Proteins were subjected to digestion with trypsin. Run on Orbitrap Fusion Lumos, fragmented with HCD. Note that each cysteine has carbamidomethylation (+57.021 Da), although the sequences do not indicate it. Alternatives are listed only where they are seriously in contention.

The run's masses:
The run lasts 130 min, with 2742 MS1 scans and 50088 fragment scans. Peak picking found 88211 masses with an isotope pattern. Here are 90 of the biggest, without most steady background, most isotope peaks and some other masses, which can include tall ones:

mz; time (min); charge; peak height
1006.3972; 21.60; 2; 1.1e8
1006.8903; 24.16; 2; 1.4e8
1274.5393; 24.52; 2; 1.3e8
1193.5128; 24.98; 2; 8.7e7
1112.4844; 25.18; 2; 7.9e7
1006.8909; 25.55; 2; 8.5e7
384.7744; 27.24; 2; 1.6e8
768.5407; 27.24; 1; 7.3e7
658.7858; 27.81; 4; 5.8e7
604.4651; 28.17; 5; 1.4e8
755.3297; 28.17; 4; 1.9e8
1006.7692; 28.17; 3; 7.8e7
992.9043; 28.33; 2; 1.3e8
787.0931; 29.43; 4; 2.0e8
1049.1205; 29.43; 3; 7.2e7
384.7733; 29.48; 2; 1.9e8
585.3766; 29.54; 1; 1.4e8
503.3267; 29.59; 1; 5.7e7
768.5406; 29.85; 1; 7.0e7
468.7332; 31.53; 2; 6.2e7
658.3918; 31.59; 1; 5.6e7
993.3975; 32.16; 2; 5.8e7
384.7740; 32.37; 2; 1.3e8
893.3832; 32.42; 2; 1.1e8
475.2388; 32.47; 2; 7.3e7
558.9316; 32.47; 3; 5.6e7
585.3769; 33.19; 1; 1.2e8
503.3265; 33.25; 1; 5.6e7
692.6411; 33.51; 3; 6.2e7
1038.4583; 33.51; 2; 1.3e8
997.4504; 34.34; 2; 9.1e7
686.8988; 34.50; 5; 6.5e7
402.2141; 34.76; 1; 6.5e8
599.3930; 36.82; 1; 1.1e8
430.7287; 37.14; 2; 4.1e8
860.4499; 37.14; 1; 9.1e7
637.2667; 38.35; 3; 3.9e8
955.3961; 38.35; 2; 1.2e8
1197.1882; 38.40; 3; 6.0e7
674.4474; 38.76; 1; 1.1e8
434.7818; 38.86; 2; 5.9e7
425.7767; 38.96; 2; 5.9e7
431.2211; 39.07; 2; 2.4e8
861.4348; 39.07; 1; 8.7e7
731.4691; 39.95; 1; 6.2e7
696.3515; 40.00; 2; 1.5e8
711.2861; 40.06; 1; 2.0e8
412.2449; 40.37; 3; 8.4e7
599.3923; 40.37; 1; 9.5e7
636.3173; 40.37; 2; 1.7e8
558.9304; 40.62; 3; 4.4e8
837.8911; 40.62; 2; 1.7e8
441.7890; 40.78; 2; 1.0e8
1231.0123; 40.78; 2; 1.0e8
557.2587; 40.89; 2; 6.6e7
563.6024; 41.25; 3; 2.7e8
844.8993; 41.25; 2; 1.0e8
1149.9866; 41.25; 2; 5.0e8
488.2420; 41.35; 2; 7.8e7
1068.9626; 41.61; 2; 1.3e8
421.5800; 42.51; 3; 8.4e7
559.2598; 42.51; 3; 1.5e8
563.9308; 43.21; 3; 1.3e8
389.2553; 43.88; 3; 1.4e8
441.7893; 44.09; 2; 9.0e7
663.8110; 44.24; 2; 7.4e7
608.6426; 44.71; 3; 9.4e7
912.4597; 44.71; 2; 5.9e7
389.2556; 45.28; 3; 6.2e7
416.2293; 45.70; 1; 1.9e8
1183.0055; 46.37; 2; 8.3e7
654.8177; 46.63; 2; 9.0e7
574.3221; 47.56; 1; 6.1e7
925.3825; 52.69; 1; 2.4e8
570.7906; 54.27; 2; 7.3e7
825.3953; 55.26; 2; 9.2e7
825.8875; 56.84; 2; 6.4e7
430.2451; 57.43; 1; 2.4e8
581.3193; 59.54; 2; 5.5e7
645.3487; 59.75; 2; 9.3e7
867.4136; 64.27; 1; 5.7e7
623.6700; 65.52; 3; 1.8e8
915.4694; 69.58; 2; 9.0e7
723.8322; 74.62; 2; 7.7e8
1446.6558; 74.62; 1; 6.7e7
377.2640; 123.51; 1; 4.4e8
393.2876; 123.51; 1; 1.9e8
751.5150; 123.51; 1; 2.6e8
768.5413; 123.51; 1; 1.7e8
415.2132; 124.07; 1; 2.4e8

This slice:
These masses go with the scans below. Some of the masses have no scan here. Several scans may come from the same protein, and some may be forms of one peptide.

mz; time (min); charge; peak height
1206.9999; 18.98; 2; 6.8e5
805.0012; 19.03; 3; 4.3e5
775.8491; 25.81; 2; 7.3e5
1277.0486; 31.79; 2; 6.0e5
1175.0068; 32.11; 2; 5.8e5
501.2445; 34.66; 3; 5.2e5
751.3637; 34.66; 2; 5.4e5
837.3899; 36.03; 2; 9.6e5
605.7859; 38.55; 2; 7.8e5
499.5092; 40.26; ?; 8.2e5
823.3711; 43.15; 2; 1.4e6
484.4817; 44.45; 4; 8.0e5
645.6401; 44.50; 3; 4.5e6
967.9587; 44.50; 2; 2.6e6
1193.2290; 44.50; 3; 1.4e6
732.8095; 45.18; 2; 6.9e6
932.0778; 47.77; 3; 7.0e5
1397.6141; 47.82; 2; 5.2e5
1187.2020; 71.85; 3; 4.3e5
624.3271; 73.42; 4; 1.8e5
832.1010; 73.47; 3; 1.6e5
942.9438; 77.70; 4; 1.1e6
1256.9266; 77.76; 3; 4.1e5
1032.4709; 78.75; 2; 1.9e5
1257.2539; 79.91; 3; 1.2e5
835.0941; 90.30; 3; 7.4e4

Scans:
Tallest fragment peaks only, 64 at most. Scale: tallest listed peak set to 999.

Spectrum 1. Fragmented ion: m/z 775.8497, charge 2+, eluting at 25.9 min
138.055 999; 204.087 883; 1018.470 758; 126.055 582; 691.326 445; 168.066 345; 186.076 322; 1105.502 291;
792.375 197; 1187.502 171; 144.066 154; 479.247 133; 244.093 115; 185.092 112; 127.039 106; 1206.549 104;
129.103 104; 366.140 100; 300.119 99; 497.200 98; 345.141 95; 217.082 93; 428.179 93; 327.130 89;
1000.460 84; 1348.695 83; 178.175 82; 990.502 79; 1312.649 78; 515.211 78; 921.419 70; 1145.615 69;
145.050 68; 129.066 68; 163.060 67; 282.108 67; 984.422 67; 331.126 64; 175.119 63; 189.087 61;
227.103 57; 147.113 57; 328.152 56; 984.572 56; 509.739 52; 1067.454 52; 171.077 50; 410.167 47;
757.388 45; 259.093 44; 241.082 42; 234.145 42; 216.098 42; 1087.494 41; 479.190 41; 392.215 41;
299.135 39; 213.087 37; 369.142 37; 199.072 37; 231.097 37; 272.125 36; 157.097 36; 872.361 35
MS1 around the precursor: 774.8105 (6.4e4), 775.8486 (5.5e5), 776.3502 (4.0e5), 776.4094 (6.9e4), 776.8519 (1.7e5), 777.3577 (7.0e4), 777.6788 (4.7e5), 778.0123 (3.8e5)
Call: GADTTSPETPDSSASK
Conf.: 0.99
Could also be: -
Labelled peaks:
129.066,b2
129.103,y1-H2O
147.113,y1
216.098,a3
234.145,y2
244.093,b3
282.108,internal PDS-H2O
300.119,internal PDS
327.130,b4-H2O
328.152,internal PET
345.141,b4
392.215,y4
428.179,b5-H2O
479.247,y5
509.739,y10++
515.211,b6-H2O
691.326,y7
792.375,y8
921.419,y9
1000.460,y10-H2O
1018.470,y10
1087.494,y11-H2O
1105.502,y11
1206.549,y12

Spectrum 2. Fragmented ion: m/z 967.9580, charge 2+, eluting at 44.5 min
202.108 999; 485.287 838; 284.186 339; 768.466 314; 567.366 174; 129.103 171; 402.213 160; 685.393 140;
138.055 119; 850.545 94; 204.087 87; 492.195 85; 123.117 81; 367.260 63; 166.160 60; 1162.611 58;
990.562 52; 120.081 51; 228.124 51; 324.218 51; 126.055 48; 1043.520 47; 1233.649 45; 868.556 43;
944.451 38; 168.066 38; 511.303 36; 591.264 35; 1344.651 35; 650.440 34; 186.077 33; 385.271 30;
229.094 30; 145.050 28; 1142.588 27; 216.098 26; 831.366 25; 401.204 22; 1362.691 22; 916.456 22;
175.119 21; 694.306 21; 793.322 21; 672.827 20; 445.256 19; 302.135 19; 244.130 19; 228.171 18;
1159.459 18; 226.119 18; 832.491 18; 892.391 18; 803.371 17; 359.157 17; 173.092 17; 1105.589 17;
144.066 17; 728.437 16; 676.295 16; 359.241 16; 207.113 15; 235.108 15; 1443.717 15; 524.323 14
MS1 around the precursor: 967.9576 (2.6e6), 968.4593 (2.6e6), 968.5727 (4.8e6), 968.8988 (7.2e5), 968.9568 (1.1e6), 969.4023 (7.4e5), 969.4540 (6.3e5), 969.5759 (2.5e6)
Call: NNTNEEAGDGTTTATVLAR
Conf.: 0.90
Could also be: -
Labelled peaks:
175.119,y1
229.094,b2
359.241,y3
832.491,y8
990.562,y10
1105.589,y11
1162.611,y12
1233.649,y13
1362.691,y14

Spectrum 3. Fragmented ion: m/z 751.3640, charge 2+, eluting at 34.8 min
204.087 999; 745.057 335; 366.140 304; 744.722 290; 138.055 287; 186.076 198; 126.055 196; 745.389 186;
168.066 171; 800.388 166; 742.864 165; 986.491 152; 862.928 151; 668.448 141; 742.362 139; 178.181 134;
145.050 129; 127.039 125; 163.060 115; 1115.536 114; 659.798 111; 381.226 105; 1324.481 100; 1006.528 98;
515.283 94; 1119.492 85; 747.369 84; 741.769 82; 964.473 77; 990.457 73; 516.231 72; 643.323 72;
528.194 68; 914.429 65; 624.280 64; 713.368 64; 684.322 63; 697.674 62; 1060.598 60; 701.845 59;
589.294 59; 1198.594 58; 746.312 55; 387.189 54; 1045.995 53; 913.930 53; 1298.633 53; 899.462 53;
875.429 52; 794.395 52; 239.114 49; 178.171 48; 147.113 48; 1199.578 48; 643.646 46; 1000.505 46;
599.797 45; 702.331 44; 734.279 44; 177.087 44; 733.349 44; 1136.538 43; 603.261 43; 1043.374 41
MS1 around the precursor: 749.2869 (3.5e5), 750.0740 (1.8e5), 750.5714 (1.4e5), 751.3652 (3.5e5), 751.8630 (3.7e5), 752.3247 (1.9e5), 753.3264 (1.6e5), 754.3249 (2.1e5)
Call: DTGLESVSSSGTPHK
Conf.: 0.99
Could also be: -
Labelled peaks:
147.113,y1
381.226,y3
387.189,b4
516.231,b5
603.261,b6
643.323,y13++
684.322,b7-H2O
702.331,b7
742.362,precursor-H2O++
742.864,precursor-H2O++ isotope
800.388,y8
899.462,y9
986.491,y10
1115.536,y11

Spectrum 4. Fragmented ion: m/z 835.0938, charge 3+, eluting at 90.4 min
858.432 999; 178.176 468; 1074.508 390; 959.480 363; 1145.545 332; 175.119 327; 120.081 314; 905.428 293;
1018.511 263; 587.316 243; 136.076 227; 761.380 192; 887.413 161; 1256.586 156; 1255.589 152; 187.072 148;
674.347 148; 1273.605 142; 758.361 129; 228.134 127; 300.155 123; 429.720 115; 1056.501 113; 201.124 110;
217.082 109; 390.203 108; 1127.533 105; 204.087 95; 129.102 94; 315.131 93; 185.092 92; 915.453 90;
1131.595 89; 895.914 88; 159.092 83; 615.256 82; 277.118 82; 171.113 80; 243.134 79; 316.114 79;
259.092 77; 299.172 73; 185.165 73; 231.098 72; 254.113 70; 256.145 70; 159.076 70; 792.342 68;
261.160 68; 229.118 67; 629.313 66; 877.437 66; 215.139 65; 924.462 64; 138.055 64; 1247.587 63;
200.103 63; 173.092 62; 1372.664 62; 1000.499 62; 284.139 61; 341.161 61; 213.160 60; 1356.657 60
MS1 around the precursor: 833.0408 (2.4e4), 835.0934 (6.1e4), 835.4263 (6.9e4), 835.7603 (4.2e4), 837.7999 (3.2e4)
Call: IGQ[+0.9840]ESLEFILVQADTPSSPSIDR
Conf.: 0.95
Could also be: -
Labelled peaks:
120.081,Imm-F
159.076,internal GQ[+0.9840]-CO
171.113,b2
175.119,y1
185.092,internal PS
185.165,internal LV-CO
187.072,internal GQ[+0.9840]
200.103,internal QA
201.124,internal SL
213.160,internal LV
215.139,internal LE-CO
217.082,internal ES
228.134,internal VQ
229.118,internal ID
231.098,internal Q[+0.9840]E-CO
243.134,internal LE
259.092,internal Q[+0.9840]E
261.160,internal FI
277.118,internal EF
299.172,internal VQA
300.155,b3
315.131,internal QAD
316.114,internal GQ[+0.9840]E
390.203,internal LEF
429.720,y8++
587.316,y5
629.313,b6
674.347,y6
758.361,b7
761.380,y7
858.432,y8
877.437,a8
887.413,b8-H2O
905.428,b8
959.480,y9
1000.499,b9-H2O
1018.511,b9
1056.501,y10-H2O
1074.508,y10
1127.533,y11-H2O
1131.595,b10
1145.545,y11
1255.589,y12-H2O
1256.586,y12-NH3
1273.605,y12
1372.664,y13

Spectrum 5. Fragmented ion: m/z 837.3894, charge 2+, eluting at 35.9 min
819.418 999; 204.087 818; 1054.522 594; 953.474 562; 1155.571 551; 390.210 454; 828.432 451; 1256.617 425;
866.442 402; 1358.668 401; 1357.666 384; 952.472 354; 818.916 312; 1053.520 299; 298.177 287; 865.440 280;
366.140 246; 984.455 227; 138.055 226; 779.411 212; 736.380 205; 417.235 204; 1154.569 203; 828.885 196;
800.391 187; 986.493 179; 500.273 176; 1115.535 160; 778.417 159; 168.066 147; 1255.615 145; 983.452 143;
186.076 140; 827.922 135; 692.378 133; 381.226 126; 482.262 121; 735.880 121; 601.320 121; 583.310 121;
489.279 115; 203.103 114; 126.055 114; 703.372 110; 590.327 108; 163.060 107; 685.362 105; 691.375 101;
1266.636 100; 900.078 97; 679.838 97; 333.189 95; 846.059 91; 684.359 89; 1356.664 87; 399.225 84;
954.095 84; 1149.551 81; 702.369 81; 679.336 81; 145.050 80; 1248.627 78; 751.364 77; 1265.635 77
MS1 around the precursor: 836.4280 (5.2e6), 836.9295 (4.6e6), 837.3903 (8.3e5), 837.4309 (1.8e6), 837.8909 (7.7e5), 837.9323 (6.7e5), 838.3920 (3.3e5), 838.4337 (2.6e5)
Compared with scan 3, this peptide measures about 172.05 Da heavier. Shared peaks include that scan's y3, y8, y10 and y11.
Call: GDDTGLESVSSSGTPHK
Conf.: 0.65
Could also be: -
Labelled peaks:
381.226,y3
751.364,y15++
800.391,y8
986.493,y10
1115.535,y11

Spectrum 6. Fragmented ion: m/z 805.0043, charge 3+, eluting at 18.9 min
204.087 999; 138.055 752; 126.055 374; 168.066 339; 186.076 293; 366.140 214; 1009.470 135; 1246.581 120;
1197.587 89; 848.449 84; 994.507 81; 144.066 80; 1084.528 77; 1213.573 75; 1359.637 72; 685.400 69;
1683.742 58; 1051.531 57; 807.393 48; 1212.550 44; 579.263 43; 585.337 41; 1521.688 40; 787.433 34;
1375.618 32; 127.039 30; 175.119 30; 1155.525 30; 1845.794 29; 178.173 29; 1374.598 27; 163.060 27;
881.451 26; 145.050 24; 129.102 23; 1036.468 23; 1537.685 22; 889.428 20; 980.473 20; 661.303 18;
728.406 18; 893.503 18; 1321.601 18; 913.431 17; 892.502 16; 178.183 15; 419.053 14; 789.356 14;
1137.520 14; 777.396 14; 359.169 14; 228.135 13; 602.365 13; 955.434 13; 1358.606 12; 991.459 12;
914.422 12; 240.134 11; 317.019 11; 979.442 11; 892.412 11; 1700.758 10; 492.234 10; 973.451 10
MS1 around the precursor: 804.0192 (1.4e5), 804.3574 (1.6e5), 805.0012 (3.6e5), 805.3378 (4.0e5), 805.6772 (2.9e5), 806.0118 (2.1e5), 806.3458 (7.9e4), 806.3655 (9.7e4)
Call: NISSEEK carrying about 1607 Da of N-glycan of unsettled composition
Conf.: 0.90
Could also be: -
Labelled peaks:
129.102,y1-H2O
138.055,HexNAc fragment
144.066,HexNAc fragment
168.066,HexNAc-2H2O
186.076,HexNAc-H2O
204.087,HexNAc
228.135,b2
366.140,HexHexNAc
492.234,y4
579.263,y5
1009.470,Y1
1155.525,Y1+Fuc
1212.550,Y2
1358.606,Y2+Fuc
1374.598,Y3

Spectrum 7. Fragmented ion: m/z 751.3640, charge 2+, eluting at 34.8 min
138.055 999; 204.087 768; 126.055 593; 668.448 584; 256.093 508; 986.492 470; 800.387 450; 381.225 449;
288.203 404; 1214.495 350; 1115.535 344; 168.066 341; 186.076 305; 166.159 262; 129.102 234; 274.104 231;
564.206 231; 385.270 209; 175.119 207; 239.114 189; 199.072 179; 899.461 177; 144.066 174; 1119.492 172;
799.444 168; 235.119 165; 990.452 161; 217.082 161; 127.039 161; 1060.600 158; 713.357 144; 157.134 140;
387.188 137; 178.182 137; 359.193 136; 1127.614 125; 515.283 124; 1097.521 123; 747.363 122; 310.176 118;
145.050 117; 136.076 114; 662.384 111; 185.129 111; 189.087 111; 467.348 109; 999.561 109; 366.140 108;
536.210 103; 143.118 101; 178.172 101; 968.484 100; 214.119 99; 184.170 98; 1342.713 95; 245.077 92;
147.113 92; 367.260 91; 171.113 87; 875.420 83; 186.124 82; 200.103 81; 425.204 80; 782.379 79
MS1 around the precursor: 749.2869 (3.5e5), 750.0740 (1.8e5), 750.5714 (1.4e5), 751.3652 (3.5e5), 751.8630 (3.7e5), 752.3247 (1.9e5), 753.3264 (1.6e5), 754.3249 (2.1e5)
Same precursor as scan 3 and at about the same time. Shared peaks include scan 3's b4, y1, y3, y8, y9, y10 and y11.
Call: DTGLESVSSSGTPHK
Conf.: 0.99
Could also be: -
Labelled peaks:
129.102,y1-H2O
147.113,y1
189.087,a2
199.072,b2-H2O
217.082,b2
256.093,b3-H2O
274.104,b3
359.193,a4
381.225,y3
387.188,b4
713.357,y7
782.379,y8-H2O
800.387,y8
899.461,y9
968.484,y10-H2O
986.492,y10
1097.521,y11-H2O
1115.535,y11

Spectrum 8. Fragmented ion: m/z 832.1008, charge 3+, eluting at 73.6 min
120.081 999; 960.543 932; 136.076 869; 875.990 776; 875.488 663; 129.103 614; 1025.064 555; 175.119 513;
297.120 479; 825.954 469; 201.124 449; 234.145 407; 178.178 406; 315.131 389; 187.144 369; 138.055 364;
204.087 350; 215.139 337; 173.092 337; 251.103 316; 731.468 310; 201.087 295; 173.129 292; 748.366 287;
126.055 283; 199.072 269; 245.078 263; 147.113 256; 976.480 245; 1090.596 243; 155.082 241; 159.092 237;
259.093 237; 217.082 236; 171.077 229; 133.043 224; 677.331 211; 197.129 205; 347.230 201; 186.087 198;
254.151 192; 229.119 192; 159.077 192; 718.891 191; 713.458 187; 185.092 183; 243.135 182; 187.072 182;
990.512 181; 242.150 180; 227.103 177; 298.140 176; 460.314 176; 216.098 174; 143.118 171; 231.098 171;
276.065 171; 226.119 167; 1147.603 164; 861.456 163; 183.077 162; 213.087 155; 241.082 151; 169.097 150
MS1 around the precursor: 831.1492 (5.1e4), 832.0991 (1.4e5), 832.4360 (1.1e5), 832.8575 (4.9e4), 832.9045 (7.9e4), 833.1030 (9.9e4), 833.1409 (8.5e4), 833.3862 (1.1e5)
Call: EANMEGIVTIMGLKPETRYSVR
Conf.: 0.90
Could also be: -
Labelled peaks:
136.076,Imm-Y
173.092,a2
175.119,y1
183.077,b2-H2O
201.087,b2
297.120,b3-H2O
315.131,b3
718.891,y12++
825.954,y14++
875.488,y15++
875.990,y15++ isotope
960.543,y17++
1025.064,y18++
1147.603,y20++

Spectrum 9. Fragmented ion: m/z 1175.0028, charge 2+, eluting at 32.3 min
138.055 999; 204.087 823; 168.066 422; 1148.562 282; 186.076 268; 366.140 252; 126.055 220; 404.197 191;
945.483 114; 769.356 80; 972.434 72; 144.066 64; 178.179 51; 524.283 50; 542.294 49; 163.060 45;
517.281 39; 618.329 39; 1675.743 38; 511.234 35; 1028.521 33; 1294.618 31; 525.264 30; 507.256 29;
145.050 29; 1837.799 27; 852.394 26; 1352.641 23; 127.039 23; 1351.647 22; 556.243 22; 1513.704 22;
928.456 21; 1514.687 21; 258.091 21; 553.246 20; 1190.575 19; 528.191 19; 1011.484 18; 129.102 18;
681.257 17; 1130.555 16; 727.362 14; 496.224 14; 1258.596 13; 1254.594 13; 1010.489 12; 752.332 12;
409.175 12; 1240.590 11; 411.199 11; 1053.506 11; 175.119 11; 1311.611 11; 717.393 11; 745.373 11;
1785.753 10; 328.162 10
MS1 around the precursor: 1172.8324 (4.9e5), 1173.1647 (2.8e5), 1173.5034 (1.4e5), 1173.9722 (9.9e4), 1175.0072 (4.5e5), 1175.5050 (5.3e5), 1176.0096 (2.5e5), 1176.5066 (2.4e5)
Call: GGN[+1403.5073]VTLPCK
Conf.: 0.90
Could also be: -
Labelled peaks:
129.102,y1-H2O
138.055,HexNAc fragment
144.066,HexNAc fragment
168.066,HexNAc-2H2O
186.076,HexNAc-H2O
204.087,HexNAc
258.091,internal PC
328.162,b4
366.140,HexHexNAc
404.197,y3
411.199,b5-H2O
517.281,y4
524.283,b6-H2O
525.264,b6-NH3
528.191,Hex2HexNAc
542.294,b6
618.329,y5
717.393,y6
945.483,Y0
1148.562,Y1
1294.618,Y1+Fuc
1351.647,Y2
1352.641,Y2 isotope
1513.704,Y3
1675.743,Y4
1837.799,Y5

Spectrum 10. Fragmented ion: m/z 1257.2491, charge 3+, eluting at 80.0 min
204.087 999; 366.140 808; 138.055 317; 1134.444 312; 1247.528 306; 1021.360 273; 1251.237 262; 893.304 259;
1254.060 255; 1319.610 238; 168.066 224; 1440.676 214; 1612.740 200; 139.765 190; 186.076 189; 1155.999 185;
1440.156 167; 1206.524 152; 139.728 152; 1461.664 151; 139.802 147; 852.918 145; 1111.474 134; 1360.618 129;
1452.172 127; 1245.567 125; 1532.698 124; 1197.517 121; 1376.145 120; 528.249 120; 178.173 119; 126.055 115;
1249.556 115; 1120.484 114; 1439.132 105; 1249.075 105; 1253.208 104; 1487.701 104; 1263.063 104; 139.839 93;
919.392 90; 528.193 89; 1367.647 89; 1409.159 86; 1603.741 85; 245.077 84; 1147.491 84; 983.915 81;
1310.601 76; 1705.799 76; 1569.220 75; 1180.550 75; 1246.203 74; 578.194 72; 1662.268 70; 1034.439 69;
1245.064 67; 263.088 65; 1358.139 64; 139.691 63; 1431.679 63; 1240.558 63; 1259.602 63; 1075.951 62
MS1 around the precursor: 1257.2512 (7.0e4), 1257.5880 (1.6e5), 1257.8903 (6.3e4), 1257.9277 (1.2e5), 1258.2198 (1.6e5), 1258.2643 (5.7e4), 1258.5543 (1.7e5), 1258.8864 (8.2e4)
Call: EVMSVSYASTN[+0.9840]LEWLHGCPPPYHTFEEPTYVK
Conf.: 0.60
Could also be: -
Labelled peaks:
528.249,b5-H2O
852.918,y14++
1251.237,precursor-H2O+++
1358.139,y22++
1452.172,y24++
1487.701,y25++
1569.220,y26++
1603.741,y27-H2O++
1612.740,y27++
1662.268,y28++
1705.799,y29++

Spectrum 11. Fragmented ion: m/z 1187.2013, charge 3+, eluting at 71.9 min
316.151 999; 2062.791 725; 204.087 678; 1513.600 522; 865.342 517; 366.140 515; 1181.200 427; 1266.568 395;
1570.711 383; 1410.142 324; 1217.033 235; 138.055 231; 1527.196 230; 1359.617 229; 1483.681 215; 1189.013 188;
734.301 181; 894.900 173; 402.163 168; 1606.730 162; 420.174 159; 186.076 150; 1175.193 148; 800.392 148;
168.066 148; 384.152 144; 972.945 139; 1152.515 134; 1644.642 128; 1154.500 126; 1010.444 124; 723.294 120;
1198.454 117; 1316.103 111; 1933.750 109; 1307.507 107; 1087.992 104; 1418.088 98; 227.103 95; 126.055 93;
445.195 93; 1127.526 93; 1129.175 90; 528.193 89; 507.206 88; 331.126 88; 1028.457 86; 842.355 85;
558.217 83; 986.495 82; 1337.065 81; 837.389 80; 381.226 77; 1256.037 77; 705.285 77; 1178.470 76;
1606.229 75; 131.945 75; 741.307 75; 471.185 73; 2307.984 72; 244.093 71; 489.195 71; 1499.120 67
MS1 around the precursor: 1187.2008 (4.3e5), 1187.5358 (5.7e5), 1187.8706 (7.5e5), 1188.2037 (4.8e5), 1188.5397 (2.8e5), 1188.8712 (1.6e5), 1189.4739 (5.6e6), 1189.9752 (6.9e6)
Against scan 3, this peptide measures about 2057.87 Da heavier. Shared peaks include scan 3's y3, y8 and y10.
Call: SSSSASSFTSVVEETEGVDGDDTGLESVSSSGTPHK
Conf.: 0.90
Could also be: -
Labelled peaks:
244.093,b3-H2O
316.151,internal ESV
331.126,b4-H2O
381.226,y3
402.163,b5-H2O
420.174,b5
489.195,b6-H2O
507.206,b6
723.294,b8-H2O
741.307,b8
800.392,y8
837.389,y17++
842.355,b9
894.900,y18++
972.945,y20++
986.495,y10
1010.444,b11-H2O
1028.457,b11
1087.992,y22++
1127.526,b12
1129.175,y34+++
1152.515,y23++
1181.200,precursor-H2O+++
1217.033,y24++
1266.568,y25++
1316.103,y26++
1359.617,y27++
1410.142,y28++
1483.681,y29++
1527.196,y30++
1570.711,y31++
1606.229,y32++
1606.730,y32++ isotope

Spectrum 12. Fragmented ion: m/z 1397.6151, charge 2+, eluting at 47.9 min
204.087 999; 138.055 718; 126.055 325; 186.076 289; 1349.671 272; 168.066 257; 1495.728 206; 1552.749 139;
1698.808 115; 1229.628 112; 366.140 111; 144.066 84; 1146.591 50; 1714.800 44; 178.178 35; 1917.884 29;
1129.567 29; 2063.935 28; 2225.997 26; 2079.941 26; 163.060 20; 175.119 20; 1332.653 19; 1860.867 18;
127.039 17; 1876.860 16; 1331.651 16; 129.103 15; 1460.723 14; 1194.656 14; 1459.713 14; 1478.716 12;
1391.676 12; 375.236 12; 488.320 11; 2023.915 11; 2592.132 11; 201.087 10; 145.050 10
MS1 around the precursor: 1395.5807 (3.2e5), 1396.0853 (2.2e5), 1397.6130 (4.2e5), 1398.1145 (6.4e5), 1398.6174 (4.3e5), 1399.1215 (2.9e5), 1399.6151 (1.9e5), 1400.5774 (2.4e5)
Call: WEN[+1647.6132]QTLSLR
Conf.: 0.90
Could also be: -
Labelled peaks:
138.055,HexNAc fragment
144.066,HexNAc fragment
168.066,HexNAc-2H2O
175.119,y1
186.076,HexNAc-H2O
204.087,HexNAc
366.140,HexHexNAc
375.236,y3
488.320,y4
1146.591,Y0
1349.671,Y1
1495.728,Y1+Fuc
1552.749,Y2
1698.808,Y2+Fuc
1714.800,Y3
1876.860,Y4

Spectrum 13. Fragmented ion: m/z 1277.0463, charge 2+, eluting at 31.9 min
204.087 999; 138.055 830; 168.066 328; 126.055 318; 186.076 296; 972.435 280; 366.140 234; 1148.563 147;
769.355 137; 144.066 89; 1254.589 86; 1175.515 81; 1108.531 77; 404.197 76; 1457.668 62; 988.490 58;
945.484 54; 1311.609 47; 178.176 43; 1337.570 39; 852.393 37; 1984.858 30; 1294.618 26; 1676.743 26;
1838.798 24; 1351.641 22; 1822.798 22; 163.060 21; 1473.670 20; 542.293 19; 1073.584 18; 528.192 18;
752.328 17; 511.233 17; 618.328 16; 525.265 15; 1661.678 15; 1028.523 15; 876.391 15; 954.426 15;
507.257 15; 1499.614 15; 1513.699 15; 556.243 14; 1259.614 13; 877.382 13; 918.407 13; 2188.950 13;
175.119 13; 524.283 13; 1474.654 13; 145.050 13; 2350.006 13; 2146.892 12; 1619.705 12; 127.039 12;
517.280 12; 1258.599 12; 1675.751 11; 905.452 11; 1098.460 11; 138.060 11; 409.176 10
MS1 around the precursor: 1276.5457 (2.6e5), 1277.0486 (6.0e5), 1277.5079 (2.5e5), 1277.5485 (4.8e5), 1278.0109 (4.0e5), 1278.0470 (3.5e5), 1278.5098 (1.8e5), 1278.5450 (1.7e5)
Call: GGN[+1606.5867]VTLPCK at M+1
Conf.: 0.90
Could also be: -
Labelled peaks:
138.055,HexNAc fragment
144.066,HexNAc fragment
168.066,HexNAc-2H2O
186.076,HexNAc-H2O
204.087,HexNAc
366.140,HexHexNAc
404.197,y3
517.280,y4
524.283,b6-H2O
525.265,b6-NH3
528.192,Hex2HexNAc
542.293,b6
618.328,y5
945.484,Y0
1148.563,Y1
1294.618,Y1+Fuc
1351.641,Y2
1513.699,Y3
1675.751,Y4
1676.743,Y4 isotope

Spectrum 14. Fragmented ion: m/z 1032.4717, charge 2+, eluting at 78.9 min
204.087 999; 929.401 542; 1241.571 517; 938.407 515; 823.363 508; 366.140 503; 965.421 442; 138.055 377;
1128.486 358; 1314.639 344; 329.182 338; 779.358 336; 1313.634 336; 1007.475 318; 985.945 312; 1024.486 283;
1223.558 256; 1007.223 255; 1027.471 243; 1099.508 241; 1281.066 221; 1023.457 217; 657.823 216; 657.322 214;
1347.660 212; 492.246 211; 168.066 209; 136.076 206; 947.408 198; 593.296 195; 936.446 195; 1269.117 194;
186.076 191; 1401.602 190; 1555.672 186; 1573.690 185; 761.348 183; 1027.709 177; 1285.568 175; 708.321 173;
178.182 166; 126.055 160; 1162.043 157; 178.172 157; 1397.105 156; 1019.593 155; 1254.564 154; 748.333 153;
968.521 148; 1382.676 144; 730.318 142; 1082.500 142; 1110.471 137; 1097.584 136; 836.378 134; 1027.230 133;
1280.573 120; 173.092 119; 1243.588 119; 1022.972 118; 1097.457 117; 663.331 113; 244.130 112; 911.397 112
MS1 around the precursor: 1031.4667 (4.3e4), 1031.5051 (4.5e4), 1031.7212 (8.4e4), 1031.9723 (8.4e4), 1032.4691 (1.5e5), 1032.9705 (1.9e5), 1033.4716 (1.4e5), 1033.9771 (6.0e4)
Call: SIQYTDAGEYICTASNTIG
Conf.: 0.99
Could also be: -
Labelled peaks:
136.076,Imm-Y
329.182,b3
492.246,b4
593.296,b5
663.331,y7
708.321,b6
761.348,b7-H2O
779.358,b7
823.363,y8
836.378,b8
936.446,y9
947.408,b9-H2O
965.421,b9
1023.457,precursor-H2O++
1099.508,y10
1110.471,b10-H2O
1128.486,b10
1223.558,b11-H2O
1241.571,b11
1285.568,y12
1401.602,b12
1555.672,b14-H2O
1573.690,b14

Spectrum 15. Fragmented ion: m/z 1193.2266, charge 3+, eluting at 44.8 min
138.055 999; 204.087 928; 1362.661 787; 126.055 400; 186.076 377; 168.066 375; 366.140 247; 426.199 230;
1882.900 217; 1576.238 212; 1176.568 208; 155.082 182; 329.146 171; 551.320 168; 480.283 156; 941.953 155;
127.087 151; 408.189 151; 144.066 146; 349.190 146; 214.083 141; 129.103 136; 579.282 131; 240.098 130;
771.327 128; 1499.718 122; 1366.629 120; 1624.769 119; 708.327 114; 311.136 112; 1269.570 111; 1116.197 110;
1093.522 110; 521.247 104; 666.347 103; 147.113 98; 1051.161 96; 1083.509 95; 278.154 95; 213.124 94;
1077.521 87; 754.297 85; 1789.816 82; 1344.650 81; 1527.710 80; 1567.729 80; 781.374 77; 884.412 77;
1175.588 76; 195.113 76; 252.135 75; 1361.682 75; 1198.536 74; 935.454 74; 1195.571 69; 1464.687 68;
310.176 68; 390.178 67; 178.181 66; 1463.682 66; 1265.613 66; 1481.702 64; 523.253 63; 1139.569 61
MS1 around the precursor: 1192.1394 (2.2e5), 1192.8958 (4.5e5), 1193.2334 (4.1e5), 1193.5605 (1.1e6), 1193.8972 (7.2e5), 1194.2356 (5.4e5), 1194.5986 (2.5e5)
Call: SSGPPPPSGSSGSEAAAGAAAPASQHPATGTGAVQ[+0.9840]TEAMK at M+1
Conf.: 0.90
Could also be: -
Labelled peaks:
129.103,y1-H2O
147.113,y1
214.083,b3-H2O
252.135,internal GPP
278.154,y2
311.136,b4-H2O
329.146,b4
349.190,y3
408.189,b5-H2O
426.199,b5
521.247,internal PASQH
523.253,b6
579.282,y5
708.327,y6
935.454,y9
941.953,y19++
1093.522,y11
1176.568,y12-H2O
1265.613,y13
1344.650,y14-H2O
1362.661,y14
1481.702,y15-H2O
1499.718,y15
1527.710,y34++
1567.729,y35-NH3++
1576.238,y35++
1624.769,y36++
1882.900,y19

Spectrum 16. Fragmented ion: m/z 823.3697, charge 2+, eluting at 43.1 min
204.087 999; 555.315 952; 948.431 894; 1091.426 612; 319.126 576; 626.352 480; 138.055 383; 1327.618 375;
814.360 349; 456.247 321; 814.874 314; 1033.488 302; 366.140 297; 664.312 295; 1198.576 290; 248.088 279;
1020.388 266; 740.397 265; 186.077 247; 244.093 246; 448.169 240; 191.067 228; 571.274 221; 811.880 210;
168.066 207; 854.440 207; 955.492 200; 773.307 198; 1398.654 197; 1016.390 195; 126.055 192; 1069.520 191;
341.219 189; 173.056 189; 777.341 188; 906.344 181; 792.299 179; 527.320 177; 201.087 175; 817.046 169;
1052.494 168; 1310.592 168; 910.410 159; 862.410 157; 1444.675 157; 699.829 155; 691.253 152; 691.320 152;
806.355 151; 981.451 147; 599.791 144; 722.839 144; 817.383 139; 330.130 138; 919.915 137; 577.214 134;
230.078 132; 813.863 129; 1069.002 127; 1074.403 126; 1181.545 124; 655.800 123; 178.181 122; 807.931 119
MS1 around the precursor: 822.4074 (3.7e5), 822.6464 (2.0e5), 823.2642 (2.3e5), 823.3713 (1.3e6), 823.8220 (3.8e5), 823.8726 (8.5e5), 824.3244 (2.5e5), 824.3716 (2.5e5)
Call: LVQDVANNTNEEAGDG
Conf.: 0.99
Could also be: -
Labelled peaks:
173.056,y2-H2O
191.067,y2
201.087,internal EA
230.078,y3-H2O
244.093,internal QD
248.088,y3
319.126,y4
330.130,internal EEA
341.219,b3
448.169,y5
456.247,b4
527.320,a5
555.315,b5
577.214,y6
626.352,b6
691.253,y7
740.397,b7
792.299,y8
814.360,precursor-H2O++
854.440,b8
906.344,y9
955.492,b9
1020.388,y10
1052.494,b10-NH3
1074.403,y11-NH3
1091.426,y11
1181.545,b11-NH3
1198.576,b11
1310.592,b12-NH3
1327.618,b12
1398.654,b13

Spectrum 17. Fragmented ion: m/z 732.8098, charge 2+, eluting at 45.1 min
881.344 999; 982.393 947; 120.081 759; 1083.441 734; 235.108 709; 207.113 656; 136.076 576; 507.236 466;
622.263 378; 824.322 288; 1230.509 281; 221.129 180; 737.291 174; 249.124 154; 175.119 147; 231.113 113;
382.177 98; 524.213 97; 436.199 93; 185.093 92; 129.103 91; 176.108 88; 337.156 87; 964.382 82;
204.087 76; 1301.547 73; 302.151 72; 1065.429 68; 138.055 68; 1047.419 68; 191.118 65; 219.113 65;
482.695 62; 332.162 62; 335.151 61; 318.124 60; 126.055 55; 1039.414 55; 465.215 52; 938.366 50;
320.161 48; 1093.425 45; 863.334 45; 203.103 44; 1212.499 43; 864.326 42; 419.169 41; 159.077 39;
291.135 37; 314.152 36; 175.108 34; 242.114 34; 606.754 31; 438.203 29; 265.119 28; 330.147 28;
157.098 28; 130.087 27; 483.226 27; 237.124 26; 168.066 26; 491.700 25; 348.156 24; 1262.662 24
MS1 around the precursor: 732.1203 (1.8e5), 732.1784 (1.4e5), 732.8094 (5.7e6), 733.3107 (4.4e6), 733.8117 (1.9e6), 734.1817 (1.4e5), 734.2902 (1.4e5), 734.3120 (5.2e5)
Call: YAFTTGSDDATCR
Conf.: 0.99
Could also be: -
Labelled peaks:
120.081,Imm-F
136.076,Imm-Y
159.077,internal TG
175.108,internal TT-CO
175.119,y1
185.093,internal TT-H2O
191.118,internal AF-CO
203.103,internal TT
207.113,a2
219.113,internal AF
221.129,internal FT-CO
231.113,internal FT-H2O
235.108,b2
249.124,internal FT
302.151,internal AFT-H2O
318.124,y2-NH3
320.161,internal AFT
335.151,y2
382.177,b3
419.169,y3-NH3
436.199,y3
465.215,b4-H2O
482.695,y9-H2O++
483.226,b4
491.700,y9++
507.236,y4
606.754,y11-H2O++
622.263,y5
737.291,y6
824.322,y7
863.334,y8-H2O
864.326,y8-NH3
881.344,y8
964.382,y9-H2O
982.393,y9
1065.429,y10-H2O
1083.441,y10
1212.499,y11-H2O
1230.509,y11
1301.547,y12

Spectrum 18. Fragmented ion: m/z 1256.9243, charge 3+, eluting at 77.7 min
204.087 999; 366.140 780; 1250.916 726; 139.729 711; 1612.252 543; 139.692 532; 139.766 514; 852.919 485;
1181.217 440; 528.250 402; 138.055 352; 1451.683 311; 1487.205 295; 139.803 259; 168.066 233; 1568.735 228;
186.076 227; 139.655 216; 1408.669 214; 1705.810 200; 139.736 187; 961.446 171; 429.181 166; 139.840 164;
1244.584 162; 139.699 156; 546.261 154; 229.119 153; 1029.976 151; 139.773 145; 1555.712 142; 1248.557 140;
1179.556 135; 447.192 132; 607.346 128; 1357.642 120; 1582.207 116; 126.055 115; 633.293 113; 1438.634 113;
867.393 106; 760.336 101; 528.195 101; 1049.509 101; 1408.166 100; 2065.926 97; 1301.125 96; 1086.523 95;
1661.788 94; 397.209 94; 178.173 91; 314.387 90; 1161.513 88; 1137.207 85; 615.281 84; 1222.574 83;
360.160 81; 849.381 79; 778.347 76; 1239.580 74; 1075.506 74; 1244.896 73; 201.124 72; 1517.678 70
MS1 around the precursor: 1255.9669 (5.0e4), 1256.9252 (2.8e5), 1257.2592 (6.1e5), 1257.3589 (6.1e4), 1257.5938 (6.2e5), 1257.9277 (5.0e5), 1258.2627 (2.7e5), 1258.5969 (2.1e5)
Call: EVMSVSYASTNLEWLHGCPPPYHTFEEPTYVK
Conf.: 0.90
Could also be: -
Labelled peaks:
201.124,a2
229.119,b2
360.160,b3
429.181,b4-H2O
447.192,b4
528.250,b5-H2O
546.261,b5
607.346,y5
615.281,b6-H2O
633.293,b6
778.347,b7-H2O
849.381,b8-H2O
852.919,y14++
867.393,b8
961.446,y16++
1029.976,y17++
1086.523,y18++
1137.207,y29+++
1179.556,y19++
1250.916,precursor-H2O+++
1357.642,y22++
1408.166,y23++
1408.669,y23++ isotope
1451.683,y24++
1487.205,y25++
1568.735,y26++
1612.252,y27++
1661.788,y28++

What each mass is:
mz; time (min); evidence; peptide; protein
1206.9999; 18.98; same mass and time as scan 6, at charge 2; NISSEEK carrying about 1607 Da of N-glycan of unsettled composition; Ncam1
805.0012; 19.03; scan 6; NISSEEK with an N-glycan of about 1607 Da, composition not settled; Ncam1
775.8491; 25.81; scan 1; GADTTSPETPDSSASK; Dctn1
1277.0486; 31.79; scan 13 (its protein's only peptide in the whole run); GGN[+1606.5867]VTLPCK at M+1; Hapln1 (rests on one peptide)
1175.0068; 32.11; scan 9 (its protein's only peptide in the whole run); GGN[+1403.5073]VTLPCK; Hapln1 (rests on one peptide)
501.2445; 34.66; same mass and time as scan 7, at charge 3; DTGLESVSSSGTPHK; Rap1gap
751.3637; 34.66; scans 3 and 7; DTGLESVSSSGTPHK; Rap1gap
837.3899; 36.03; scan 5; GDDTGLESVSSSGTPHK (uncertain); Rap1gap, if the peptide is right
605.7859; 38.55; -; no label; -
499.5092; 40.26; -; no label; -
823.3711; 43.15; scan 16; LVQDVANNTNEEAGDG; Hspd1
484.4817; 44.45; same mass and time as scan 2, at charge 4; NNTNEEAGDGTTTATVLAR; Hspd1
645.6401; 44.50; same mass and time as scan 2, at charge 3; NNTNEEAGDGTTTATVLAR; Hspd1
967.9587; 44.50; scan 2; NNTNEEAGDGTTTATVLAR; Hspd1
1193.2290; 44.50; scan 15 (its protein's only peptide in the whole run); SSGPPPPSGSSGSEAAAGAAAPASQHPATGTGAVQ[+0.9840]TEAMK at M+1; Caprin1 (rests on one peptide)
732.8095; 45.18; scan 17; YAFTTGSDDATCR; Gnb2
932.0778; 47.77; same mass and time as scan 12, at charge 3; WEN[+1647.6132]QTLSLR; Grin2a
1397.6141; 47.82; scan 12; WEN[+1647.6132]QTLSLR; Grin2a
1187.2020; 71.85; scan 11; SSSSASSFTSVVEETEGVDGDDTGLESVSSSGTPHK; Rap1gap
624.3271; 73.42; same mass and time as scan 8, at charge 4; EANMEGIVTIMGLKPETRYSVR; Ncam1
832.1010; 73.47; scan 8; EANMEGIVTIMGLKPETRYSVR; Ncam1
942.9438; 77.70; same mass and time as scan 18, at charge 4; EVMSVSYASTNLEWLHGCPPPYHTFEEPTYVK; Mtco1
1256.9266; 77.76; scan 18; EVMSVSYASTNLEWLHGCPPPYHTFEEPTYVK; Mtco1
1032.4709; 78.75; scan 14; SIQYTDAGEYICTASNTIG; Ncam1
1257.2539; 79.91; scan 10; EVMSVSYASTN[+0.9840]LEWLHGCPPPYHTFEEPTYVK (uncertain); Mtco1, if the peptide is right
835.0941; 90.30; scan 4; IGQ[+0.9840]ESLEFILVQADTPSSPSIDR; Ncam1

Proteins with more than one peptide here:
- Scans 2 and 16: 2 peptides of 60 kDa heat shock protein, mitochondrial (Hspd1, P63038). These scans cover residues 97-121 of its 573 residues.
- Scans 3, 7 and 11: 2 peptides of Rap1 GTPase-activating protein 1 (Rap1gap, A2ALS5). These scans cover residues 568-603 of its 663 residues. Scan 5 may belong here too.
- Scans 4, 6, 8 and 14: 4 peptides of Neural cell adhesion molecule 1 (Ncam1, P13595). These scans cover residues 348-354, 375-393, 486-508 and 555-576 of its 1115 residues.